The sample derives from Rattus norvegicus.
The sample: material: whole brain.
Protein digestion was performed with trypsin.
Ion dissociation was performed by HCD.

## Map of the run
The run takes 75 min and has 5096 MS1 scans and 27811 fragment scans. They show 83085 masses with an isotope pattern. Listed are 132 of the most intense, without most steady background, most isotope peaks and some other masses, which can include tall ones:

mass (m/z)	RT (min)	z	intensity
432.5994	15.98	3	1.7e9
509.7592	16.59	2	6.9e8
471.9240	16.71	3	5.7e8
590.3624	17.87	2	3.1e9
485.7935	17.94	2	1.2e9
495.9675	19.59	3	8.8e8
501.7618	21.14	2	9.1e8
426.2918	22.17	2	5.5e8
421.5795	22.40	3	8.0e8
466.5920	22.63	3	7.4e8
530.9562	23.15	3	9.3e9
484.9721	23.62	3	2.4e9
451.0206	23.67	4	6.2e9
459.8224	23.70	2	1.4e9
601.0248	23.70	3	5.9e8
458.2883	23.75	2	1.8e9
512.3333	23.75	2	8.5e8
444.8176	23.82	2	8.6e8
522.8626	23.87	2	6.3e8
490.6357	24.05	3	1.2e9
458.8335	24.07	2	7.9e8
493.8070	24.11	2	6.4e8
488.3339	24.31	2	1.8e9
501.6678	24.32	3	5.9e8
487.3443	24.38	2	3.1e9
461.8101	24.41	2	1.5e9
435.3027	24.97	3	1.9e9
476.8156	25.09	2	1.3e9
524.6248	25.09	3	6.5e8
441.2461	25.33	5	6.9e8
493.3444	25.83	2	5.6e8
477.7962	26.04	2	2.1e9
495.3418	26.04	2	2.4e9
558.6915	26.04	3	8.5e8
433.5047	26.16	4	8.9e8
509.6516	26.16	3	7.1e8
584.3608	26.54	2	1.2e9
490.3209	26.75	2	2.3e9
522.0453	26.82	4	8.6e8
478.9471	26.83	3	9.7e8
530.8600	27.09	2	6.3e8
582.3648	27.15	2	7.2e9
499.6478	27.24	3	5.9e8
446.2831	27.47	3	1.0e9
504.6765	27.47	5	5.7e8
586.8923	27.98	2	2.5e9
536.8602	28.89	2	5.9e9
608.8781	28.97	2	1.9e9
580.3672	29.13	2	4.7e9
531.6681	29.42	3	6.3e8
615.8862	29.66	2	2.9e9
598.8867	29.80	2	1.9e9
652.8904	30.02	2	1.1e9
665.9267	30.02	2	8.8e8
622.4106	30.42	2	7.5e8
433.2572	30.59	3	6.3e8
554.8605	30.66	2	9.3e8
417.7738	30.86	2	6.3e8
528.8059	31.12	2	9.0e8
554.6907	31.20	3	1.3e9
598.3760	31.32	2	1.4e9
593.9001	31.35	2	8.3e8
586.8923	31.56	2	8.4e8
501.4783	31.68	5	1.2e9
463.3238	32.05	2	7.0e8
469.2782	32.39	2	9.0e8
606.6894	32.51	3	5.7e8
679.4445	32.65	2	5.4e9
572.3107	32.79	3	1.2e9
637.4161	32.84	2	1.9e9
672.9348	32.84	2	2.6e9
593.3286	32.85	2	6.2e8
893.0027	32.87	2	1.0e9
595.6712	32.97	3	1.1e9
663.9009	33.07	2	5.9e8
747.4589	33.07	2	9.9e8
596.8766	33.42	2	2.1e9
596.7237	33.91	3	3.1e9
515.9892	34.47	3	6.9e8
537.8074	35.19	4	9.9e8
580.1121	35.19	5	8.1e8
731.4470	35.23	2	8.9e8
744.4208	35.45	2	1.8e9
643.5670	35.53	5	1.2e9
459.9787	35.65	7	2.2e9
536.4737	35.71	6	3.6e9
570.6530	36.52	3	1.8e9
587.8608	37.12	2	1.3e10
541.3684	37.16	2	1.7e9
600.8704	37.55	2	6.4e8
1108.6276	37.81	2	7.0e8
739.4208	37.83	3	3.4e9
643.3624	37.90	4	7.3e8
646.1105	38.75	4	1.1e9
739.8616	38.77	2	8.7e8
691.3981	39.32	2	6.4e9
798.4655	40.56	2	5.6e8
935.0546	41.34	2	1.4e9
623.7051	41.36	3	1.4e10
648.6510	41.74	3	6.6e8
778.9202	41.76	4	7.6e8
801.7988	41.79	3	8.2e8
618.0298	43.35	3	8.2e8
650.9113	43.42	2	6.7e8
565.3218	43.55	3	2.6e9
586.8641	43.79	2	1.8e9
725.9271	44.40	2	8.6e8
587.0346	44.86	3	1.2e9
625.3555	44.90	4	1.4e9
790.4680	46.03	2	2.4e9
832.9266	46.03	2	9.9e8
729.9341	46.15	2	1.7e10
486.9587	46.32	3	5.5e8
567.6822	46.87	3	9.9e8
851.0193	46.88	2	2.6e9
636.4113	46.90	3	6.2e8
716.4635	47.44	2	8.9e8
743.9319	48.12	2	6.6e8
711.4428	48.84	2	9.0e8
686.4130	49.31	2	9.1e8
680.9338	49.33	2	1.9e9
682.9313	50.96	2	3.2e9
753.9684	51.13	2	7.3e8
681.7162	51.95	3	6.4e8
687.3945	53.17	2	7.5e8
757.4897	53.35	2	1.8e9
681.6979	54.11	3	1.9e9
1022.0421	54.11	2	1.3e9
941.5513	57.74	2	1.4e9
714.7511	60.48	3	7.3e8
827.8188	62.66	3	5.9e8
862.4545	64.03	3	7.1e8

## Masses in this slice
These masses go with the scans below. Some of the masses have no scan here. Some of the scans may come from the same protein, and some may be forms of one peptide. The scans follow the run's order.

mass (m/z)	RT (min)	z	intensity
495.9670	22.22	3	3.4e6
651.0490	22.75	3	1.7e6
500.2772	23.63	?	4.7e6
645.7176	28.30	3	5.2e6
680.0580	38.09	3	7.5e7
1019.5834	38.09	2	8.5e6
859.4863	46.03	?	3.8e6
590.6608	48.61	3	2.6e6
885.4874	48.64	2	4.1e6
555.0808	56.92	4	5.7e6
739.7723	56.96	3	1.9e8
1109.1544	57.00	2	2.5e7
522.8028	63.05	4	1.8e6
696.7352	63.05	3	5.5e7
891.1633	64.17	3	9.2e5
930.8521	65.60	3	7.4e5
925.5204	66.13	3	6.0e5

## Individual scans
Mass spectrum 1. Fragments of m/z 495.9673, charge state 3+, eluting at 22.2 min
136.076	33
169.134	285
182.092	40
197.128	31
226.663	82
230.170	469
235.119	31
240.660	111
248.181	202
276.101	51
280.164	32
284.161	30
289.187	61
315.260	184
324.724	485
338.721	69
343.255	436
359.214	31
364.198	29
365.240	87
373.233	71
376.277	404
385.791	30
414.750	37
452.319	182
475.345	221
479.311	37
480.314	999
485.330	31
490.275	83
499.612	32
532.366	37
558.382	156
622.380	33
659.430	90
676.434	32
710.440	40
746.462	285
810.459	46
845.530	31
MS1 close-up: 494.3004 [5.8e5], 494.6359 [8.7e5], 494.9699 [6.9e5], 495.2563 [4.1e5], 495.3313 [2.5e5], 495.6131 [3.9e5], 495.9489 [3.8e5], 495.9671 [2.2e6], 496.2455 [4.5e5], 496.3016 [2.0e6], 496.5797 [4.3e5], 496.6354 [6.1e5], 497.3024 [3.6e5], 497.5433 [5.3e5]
Assignment: [TMT6plex]-IHPVSTM[Oxidation]VK[TMT6plex] (prob. 0.99)
Marked peaks: 376.28 -> y1, 475.35 -> y2, 622.38 -> y3, 810.46 -> y5, 343.26 -> b1, 480.31 -> b2, 240.66 -> b2^2, 289.19 -> b3^2, 676.43 -> b4, 338.72 -> b4^2, 558.38 -> y3-64, 659.43 -> y4-64, 746.46 -> y5-64, 845.53 -> y6-64, 373.23 -> b5-18^2, 315.26 -> a1, 452.32 -> a2, 169.13 -> int PV-28, 197.13 -> int PV, 235.12 -> int HP, 284.16 -> int PVS, 230.17 -> whole tag

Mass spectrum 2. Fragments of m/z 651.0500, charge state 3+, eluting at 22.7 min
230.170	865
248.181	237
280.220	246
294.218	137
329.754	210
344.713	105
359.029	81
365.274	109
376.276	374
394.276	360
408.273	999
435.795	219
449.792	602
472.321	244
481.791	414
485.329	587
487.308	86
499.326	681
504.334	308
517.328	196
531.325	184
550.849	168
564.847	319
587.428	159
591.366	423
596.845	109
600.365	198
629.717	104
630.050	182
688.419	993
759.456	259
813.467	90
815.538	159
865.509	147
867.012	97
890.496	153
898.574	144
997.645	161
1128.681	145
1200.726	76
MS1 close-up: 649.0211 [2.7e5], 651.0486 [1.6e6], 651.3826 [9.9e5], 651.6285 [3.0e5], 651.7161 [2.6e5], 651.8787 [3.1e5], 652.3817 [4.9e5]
Assignment: [TMT6plex]-K[TMT6plex]VEM[Oxidation]VMAPSQK[TMT6plex] (prob. 0.99)
Marked peaks: 376.28 -> y1, 504.33 -> y2, 591.37 -> y3, 688.42 -> y4, 344.71 -> y4^2, 759.46 -> y5, 890.50 -> y6, 587.43 -> b1, 294.22 -> b1^2, 815.54 -> b3, 408.27 -> b3^2, 481.79 -> b4^2, 531.33 -> b5^2, 596.85 -> b6^2, 487.31 -> y2-17, 898.57 -> b4-64, 997.65 -> b5-64, 1128.68 -> b6-64, 629.72 -> precursor-64^3, 230.17 -> whole tag, 630.05 -> precursor-64^3 iso1

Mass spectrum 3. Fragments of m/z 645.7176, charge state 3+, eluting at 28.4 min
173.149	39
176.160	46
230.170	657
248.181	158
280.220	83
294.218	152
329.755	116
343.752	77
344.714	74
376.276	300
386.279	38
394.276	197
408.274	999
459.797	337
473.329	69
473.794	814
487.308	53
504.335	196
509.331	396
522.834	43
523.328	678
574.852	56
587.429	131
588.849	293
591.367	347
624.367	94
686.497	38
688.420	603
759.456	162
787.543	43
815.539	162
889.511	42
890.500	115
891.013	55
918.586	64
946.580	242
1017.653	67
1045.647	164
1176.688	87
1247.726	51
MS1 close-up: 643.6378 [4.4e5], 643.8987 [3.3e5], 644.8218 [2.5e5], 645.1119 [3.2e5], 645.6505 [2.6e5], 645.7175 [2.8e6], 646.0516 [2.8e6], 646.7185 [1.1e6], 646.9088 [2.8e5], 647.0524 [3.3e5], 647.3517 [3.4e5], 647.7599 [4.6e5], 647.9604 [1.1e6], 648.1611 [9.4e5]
Against scan 2, the neutral mass is about 16.00 Da lighter. The peaks in common include scan 2's b3^2, y1, y2, y3, y4, y4^2, y5 and y6. Shifted by that mass, divided by the ion's charge: that scan's b4^2 to 473.79, b5^2 to 523.33, b6^2 to 588.85.
Assignment: [TMT6plex]-K[TMT6plex]VEMVMAPSQK[TMT6plex] (prob. 0.99)
Marked peaks: 376.28 -> y1, 504.34 -> y2, 591.37 -> y3, 688.42 -> y4, 344.71 -> y4^2, 759.46 -> y5, 890.50 -> y6, 587.43 -> b1, 294.22 -> b1^2, 686.50 -> b2, 343.75 -> b2^2, 815.54 -> b3, 408.27 -> b3^2, 946.58 -> b4, 473.79 -> b4^2, 1045.65 -> b5, 523.33 -> b5^2, 1176.69 -> b6, 588.85 -> b6^2, 1247.73 -> b7, 624.37 -> b7^2, 487.31 -> y2-17, 787.54 -> a3, 918.59 -> a4, 1017.65 -> a5, 230.17 -> whole tag

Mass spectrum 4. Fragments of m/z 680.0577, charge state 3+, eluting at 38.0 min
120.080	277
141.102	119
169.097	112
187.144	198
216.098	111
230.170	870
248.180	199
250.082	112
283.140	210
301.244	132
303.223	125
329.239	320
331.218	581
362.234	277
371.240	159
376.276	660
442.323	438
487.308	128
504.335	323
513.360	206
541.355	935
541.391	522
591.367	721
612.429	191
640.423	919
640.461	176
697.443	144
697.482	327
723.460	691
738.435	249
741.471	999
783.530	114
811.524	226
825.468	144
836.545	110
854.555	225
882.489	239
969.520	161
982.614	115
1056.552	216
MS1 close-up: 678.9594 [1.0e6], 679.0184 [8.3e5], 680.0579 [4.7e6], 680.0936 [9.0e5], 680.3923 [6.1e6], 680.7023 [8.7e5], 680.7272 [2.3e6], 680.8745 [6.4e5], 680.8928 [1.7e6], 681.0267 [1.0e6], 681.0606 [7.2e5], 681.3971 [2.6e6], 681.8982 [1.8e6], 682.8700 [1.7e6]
Assignment: [TMT6plex]-TPLVTIQSSGSFSQK[TMT6plex] (prob. 0.99)
Marked peaks: 376.28 -> y1, 504.34 -> y2, 591.37 -> y3, 738.44 -> y4, 825.47 -> y5, 882.49 -> y6, 969.52 -> y7, 1056.55 -> y8, 331.22 -> b1, 541.36 -> b3, 640.42 -> b4, 741.47 -> b5, 854.56 -> b6, 982.61 -> b7, 487.31 -> y2-17, 723.46 -> b5-18, 836.55 -> b6-18, 303.22 -> a1, 513.36 -> a3, 612.43 -> a4, 216.10 -> int QS, 120.08 -> imm(F), 230.17 -> whole tag

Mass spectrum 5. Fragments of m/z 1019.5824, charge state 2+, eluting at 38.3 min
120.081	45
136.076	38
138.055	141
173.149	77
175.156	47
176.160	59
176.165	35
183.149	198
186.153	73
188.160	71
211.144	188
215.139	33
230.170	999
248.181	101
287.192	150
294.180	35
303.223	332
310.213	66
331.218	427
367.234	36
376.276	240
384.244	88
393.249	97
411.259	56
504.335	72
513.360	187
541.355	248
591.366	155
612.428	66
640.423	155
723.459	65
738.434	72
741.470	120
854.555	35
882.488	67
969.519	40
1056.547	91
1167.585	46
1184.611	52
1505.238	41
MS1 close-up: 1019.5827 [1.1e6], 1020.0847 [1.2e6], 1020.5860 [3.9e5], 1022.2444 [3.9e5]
Same neutral mass as scan 4, at another charge and at about the same time. Recurring here: scan 4's b6, y1, y2, y3, y4, y6, y7 and y8.
Assignment: [TMT6plex]-TPLVTIQSSGSFSQK[TMT6plex] (prob. 0.99)
Marked peaks: 376.28 -> y1, 504.34 -> y2, 591.37 -> y3, 738.43 -> y4, 882.49 -> y6, 969.52 -> y7, 1056.55 -> y8, 1184.61 -> y9, 331.22 -> b1, 541.36 -> b3, 640.42 -> b4, 741.47 -> b5, 854.56 -> b6, 1167.59 -> y9-17, 723.46 -> b5-18, 303.22 -> a1, 513.36 -> a3, 612.43 -> a4, 183.15 -> int PL-28, 211.14 -> int PL, 215.14 -> int TI, 310.21 -> int PLV, 411.26 -> int PLVT, 120.08 -> imm(F), 230.17 -> whole tag

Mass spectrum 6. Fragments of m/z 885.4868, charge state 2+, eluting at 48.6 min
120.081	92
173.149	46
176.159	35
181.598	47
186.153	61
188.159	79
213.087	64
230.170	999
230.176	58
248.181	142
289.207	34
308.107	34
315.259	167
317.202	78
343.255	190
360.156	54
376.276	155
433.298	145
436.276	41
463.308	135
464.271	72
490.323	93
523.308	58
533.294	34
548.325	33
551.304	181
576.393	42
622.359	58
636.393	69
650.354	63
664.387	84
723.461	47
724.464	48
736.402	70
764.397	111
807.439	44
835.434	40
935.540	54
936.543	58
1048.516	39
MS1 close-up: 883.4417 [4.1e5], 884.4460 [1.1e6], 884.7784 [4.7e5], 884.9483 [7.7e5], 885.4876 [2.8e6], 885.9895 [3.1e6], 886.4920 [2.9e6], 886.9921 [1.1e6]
Assignment: [TMT6plex]-IFC[Carbamidomethyl]NAPDFISK[TMT6plex] (prob. 0.99)
Marked peaks: 376.28 -> y1, 463.31 -> y2, 576.39 -> y3, 723.46 -> y4, 935.54 -> y6, 343.26 -> b1, 490.32 -> b2, 650.35 -> b3, 764.40 -> b4, 835.43 -> b5, 315.26 -> a1, 622.36 -> a3, 736.40 -> a4, 807.44 -> a5, 360.16 -> int PDF, 120.08 -> imm(F), 230.17 -> whole tag, 936.54 -> y6 iso1

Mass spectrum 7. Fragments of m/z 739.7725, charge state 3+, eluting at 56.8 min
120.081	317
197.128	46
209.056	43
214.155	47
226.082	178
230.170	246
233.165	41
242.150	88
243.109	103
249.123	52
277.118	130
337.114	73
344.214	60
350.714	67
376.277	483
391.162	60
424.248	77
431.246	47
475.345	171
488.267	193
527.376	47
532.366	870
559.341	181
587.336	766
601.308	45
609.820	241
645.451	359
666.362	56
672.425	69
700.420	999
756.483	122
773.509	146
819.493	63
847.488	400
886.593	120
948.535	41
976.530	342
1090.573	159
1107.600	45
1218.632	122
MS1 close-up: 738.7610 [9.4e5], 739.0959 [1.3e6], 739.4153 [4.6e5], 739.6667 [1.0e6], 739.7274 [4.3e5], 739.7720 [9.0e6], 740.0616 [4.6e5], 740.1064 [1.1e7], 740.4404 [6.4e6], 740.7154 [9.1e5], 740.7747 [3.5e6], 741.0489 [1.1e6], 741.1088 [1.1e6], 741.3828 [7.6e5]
Assignment: [TMT6plex]-NSGVLFENQLLQIGVK[TMT6plex] (prob. 0.99)
Marked peaks: 376.28 -> y1, 475.35 -> y2, 532.37 -> y3, 645.45 -> y4, 773.51 -> y5, 886.59 -> y6, 344.21 -> b1, 431.25 -> b2, 488.27 -> b3, 587.34 -> b4, 700.42 -> b5, 847.49 -> b6, 976.53 -> b7, 1090.57 -> b8, 1218.63 -> b9, 756.48 -> y5-17, 559.34 -> a4, 672.43 -> a5, 819.49 -> a6, 948.54 -> a7, 214.16 -> int QL-28, 242.15 -> int QL, 243.11 -> int NQ, 249.12 -> int FE-28, 277.12 -> int FE, 391.16 -> int FEN, 120.08 -> imm(F), 230.17 -> whole tag

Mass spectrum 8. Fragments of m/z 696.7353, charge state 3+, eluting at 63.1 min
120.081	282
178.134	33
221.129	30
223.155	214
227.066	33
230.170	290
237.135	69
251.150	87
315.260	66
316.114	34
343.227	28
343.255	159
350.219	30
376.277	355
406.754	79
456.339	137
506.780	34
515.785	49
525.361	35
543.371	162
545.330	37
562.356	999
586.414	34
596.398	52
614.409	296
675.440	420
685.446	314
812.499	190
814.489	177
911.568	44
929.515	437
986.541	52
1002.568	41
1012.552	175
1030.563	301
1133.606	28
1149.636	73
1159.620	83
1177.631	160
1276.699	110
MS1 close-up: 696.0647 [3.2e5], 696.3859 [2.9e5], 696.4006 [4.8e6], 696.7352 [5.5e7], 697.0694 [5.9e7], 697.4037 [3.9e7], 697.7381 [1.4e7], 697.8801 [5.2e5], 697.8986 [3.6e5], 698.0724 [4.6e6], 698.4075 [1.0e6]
Assignment: [TMT6plex]-LLSAAEDTFVHIWK[TMT6plex] (prob. 0.99)
Marked peaks: 376.28 -> y1, 562.36 -> y2, 675.44 -> y3, 812.50 -> y4, 406.75 -> y4^2, 911.57 -> y5, 343.26 -> b1, 456.34 -> b2, 543.37 -> b3, 614.41 -> b4, 685.45 -> b5, 814.49 -> b6, 929.52 -> b7, 1030.56 -> b8, 1177.63 -> b9, 1276.70 -> b10, 545.33 -> y2-17, 525.36 -> b3-18, 596.40 -> b4-18, 1012.55 -> b8-18, 1159.62 -> b9-18, 315.26 -> a1, 586.41 -> a4, 1002.57 -> a8, 1149.64 -> a9, 223.16 -> int HI-28, 237.14 -> int VH, 251.15 -> int HI, 316.11 -> int AED, 350.22 -> int VHI, 120.08 -> imm(F), 230.17 -> whole tag

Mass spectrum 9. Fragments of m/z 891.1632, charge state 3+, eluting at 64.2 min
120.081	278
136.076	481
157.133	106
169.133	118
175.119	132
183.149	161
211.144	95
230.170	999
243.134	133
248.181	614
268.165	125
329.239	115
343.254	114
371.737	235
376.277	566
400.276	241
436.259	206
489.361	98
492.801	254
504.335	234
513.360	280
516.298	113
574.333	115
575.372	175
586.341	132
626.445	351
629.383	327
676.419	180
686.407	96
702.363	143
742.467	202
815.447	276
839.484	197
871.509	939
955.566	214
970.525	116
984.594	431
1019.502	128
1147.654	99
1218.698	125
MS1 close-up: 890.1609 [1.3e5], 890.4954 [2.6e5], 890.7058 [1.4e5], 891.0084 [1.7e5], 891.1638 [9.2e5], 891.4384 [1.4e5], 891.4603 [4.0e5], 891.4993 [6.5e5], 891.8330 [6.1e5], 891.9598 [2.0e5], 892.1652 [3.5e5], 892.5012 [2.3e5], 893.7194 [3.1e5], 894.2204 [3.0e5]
Assignment: [TMT6plex]-GTQLLEIYALEIQMYTAQK[TMT6plex] (prob. 0.99)
Marked peaks: 376.28 -> y1, 504.34 -> y2, 575.37 -> y3, 676.42 -> y4, 839.48 -> y5, 970.53 -> y6, 516.30 -> b3, 629.38 -> b4, 742.47 -> b5, 871.51 -> b6, 984.59 -> b7, 1147.65 -> b8, 1218.70 -> b9, 243.13 -> int LE, 136.08 -> imm(Y), 230.17 -> whole tag

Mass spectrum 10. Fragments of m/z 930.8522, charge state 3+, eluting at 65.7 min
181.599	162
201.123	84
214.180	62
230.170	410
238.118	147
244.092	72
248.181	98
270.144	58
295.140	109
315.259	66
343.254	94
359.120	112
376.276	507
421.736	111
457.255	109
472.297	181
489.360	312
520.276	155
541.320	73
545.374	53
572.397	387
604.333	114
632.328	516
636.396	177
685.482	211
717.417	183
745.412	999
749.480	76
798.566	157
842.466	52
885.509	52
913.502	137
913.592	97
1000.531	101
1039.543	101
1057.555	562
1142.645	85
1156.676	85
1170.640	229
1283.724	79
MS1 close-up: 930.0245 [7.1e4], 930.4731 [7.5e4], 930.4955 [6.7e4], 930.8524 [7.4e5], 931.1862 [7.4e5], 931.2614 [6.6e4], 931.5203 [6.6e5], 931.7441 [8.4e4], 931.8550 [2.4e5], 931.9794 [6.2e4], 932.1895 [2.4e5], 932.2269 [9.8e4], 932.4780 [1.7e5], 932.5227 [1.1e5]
Assignment: [TMT6plex]-IEC[Carbamidomethyl]LPASGLLSSLDQDLLM[Oxidation]LK[TMT6plex] (prob. 0.99)
Marked peaks: 376.28 -> y1, 489.36 -> y2, 636.40 -> y3, 749.48 -> y4, 343.25 -> b1, 472.30 -> b2, 632.33 -> b3, 745.41 -> b4, 842.47 -> b5, 913.50 -> b6, 1000.53 -> b7, 1057.56 -> b8, 1170.64 -> b9, 1283.72 -> b10, 572.40 -> y3-64, 685.48 -> y4-64, 798.57 -> y5-64, 913.59 -> y6-64, 1156.68 -> y8-64, 1039.54 -> b8-18, 315.26 -> a1, 604.33 -> a3, 717.42 -> a4, 885.51 -> a6, 1142.65 -> a9, 201.12 -> int LS, 244.09 -> int DQ, 359.12 -> int DQD, 230.17 -> whole tag

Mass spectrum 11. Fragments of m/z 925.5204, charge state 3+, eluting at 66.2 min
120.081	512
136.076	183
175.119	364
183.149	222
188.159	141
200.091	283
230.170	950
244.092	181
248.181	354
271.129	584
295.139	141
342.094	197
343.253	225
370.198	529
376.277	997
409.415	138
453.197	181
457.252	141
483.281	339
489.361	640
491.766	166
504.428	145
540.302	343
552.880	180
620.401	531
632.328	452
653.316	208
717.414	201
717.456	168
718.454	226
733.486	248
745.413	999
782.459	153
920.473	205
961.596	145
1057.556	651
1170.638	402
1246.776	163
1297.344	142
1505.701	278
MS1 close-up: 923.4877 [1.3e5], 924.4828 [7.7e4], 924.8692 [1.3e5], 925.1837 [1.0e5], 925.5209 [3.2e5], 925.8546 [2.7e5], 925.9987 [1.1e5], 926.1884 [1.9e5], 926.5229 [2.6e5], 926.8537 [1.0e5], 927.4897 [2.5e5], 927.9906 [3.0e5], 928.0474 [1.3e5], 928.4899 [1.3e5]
Relative to scan 10, the neutral mass is about 16.00 Da lighter. Shared peaks include scan 10's b1, b3, b4, b8, b9, y1 and y2. Shifted by that mass: scan 10's y3 to 620.40, y4 to 733.49.
Assignment: [TMT6plex]-IEC[Carbamidomethyl]LPASGLLSSLDQDLLMLK[TMT6plex] (prob. 0.99)
Marked peaks: 376.28 -> y1, 489.36 -> y2, 620.40 -> y3, 733.49 -> y4, 961.60 -> y6, 343.25 -> b1, 632.33 -> b3, 745.41 -> b4, 1057.56 -> b8, 1170.64 -> b9, 717.41 -> a4, 230.17 -> whole tag

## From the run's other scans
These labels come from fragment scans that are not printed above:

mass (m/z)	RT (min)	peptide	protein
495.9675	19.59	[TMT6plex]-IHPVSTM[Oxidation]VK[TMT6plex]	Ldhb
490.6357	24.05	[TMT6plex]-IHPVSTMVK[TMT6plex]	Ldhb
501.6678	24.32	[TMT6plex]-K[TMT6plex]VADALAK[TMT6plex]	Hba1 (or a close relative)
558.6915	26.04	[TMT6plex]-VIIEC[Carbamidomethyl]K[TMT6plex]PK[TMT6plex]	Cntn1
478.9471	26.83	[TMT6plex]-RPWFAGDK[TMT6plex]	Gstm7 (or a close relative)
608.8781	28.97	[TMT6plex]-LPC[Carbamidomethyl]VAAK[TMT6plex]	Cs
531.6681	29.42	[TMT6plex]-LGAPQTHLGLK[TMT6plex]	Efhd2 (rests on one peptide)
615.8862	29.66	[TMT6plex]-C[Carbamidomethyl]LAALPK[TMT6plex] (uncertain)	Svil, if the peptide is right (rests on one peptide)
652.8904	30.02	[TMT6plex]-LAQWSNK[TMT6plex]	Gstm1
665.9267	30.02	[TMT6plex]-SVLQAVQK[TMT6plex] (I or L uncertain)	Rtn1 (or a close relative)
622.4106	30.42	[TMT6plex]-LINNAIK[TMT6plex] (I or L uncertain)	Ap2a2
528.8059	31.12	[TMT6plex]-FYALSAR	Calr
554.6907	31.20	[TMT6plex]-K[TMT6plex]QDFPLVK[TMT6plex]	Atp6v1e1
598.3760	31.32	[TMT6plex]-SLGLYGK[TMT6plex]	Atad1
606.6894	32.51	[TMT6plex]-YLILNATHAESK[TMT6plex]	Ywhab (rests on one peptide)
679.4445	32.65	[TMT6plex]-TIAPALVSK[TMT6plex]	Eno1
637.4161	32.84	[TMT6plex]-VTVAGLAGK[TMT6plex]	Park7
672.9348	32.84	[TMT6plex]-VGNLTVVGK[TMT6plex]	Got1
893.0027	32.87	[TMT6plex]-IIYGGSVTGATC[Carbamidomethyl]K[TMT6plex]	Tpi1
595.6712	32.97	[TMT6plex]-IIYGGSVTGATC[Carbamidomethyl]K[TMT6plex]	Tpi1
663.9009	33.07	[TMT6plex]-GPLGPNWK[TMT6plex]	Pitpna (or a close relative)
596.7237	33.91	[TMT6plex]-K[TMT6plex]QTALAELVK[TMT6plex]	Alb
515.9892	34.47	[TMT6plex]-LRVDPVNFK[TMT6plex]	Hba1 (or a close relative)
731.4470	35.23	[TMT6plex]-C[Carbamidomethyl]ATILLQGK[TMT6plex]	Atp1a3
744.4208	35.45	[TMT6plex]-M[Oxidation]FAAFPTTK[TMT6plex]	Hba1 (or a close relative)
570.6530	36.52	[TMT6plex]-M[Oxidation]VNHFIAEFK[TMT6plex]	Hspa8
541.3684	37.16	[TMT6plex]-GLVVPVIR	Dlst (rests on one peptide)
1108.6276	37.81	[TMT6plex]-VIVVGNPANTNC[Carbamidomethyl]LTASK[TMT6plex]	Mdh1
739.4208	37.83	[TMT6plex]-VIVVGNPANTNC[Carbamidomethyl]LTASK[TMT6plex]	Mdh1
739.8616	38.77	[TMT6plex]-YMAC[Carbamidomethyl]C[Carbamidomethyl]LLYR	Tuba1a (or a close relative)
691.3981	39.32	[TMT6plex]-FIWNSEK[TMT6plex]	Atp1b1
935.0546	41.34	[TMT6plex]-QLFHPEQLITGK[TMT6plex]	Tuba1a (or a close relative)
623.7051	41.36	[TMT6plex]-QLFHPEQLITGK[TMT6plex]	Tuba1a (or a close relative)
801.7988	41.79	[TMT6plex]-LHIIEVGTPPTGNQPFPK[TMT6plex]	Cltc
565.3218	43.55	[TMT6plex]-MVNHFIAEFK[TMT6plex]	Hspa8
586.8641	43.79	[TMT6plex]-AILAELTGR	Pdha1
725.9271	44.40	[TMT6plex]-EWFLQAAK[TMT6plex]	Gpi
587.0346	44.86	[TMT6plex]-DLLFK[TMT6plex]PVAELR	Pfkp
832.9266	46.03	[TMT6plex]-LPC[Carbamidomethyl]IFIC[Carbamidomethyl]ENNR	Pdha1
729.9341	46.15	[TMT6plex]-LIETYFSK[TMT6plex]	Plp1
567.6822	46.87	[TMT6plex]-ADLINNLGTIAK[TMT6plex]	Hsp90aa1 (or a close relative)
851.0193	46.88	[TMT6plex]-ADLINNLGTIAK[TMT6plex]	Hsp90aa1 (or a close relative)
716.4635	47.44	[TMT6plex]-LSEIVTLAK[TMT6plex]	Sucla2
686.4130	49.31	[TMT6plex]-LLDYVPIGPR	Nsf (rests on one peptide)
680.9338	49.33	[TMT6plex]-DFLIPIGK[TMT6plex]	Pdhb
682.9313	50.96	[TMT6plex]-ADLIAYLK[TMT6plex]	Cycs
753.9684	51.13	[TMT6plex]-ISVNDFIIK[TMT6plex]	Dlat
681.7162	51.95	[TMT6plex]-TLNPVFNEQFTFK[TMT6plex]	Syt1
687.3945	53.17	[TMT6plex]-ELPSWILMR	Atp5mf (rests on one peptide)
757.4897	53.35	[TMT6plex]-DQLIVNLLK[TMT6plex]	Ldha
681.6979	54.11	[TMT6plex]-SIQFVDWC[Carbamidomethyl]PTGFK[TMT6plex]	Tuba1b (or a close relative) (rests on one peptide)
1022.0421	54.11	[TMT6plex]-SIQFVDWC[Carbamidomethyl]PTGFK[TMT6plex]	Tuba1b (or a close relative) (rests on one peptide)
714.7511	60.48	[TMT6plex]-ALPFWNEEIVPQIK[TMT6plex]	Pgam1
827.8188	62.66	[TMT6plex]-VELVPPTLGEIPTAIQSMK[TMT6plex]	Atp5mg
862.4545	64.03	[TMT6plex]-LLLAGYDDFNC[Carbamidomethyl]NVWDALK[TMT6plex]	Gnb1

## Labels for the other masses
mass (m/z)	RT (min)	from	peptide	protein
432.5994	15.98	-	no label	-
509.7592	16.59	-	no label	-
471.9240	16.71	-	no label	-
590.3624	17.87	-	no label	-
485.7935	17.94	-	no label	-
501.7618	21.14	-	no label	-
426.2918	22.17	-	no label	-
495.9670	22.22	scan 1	[TMT6plex]-IHPVSTM[Oxidation]VK[TMT6plex]	Ldhb
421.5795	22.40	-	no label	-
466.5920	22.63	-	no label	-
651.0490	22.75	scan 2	[TMT6plex]-K[TMT6plex]VEM[Oxidation]VMAPSQK[TMT6plex]	Ktn1
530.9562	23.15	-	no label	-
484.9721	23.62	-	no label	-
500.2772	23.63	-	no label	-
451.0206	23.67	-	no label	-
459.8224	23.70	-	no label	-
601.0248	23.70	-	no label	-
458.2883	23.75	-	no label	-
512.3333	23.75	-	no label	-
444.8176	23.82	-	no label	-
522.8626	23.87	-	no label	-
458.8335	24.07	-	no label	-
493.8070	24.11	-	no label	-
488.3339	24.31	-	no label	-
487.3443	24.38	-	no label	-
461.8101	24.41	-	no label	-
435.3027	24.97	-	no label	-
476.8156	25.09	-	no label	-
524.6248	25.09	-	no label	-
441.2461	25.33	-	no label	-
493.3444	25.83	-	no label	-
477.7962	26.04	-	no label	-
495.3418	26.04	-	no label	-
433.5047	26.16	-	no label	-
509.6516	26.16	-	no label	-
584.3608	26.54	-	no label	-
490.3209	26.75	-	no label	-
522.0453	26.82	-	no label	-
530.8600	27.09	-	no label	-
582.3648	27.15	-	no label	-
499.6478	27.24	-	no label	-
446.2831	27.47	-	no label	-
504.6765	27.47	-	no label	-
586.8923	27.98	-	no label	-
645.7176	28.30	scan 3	[TMT6plex]-K[TMT6plex]VEMVMAPSQK[TMT6plex]	Ktn1
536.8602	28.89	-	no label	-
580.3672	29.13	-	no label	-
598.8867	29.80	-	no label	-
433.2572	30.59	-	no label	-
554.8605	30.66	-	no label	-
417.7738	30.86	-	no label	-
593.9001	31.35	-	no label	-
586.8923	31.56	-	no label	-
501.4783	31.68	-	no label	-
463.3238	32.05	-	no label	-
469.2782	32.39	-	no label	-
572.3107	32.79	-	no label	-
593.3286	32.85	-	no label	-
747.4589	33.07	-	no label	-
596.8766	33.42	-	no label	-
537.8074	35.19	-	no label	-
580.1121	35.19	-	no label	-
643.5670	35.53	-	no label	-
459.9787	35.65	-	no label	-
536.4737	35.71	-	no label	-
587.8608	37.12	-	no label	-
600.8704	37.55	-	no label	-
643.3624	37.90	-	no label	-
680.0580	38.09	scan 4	[TMT6plex]-TPLVTIQSSGSFSQK[TMT6plex]	Mug1
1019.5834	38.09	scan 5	[TMT6plex]-TPLVTIQSSGSFSQK[TMT6plex]	Mug1
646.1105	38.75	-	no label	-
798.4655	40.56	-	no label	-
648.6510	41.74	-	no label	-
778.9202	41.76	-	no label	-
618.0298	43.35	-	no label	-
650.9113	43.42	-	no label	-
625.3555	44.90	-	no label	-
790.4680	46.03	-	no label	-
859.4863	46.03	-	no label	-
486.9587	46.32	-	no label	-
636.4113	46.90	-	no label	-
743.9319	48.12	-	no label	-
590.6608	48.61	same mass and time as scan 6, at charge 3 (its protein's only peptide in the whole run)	[TMT6plex]-IFC[Carbamidomethyl]NAPDFISK[TMT6plex]	Kctd4 (rests on one peptide)
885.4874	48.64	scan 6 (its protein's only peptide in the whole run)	[TMT6plex]-IFC[Carbamidomethyl]NAPDFISK[TMT6plex]	Kctd4 (rests on one peptide)
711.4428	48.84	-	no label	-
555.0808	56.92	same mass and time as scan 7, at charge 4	[TMT6plex]-NSGVLFENQLLQIGVK[TMT6plex]	Ap2a1
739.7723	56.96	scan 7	[TMT6plex]-NSGVLFENQLLQIGVK[TMT6plex]	Ap2a1
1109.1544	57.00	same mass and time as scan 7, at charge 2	[TMT6plex]-NSGVLFENQLLQIGVK[TMT6plex]	Ap2a1
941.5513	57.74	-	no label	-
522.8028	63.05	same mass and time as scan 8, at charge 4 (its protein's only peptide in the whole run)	[TMT6plex]-LLSAAEDTFVHIWK[TMT6plex]	Wdr54 (rests on one peptide)
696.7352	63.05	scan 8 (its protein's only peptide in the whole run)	[TMT6plex]-LLSAAEDTFVHIWK[TMT6plex]	Wdr54 (rests on one peptide)
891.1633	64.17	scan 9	[TMT6plex]-GTQLLEIYALEIQMYTAQK[TMT6plex]	Cops2
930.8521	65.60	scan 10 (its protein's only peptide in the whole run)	[TMT6plex]-IEC[Carbamidomethyl]LPASGLLSSLDQDLLM[Oxidation]LK[TMT6plex]	Osbpl11 (rests on one peptide)
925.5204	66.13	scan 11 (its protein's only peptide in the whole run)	[TMT6plex]-IEC[Carbamidomethyl]LPASGLLSSLDQDLLMLK[TMT6plex]	Osbpl11 (rests on one peptide)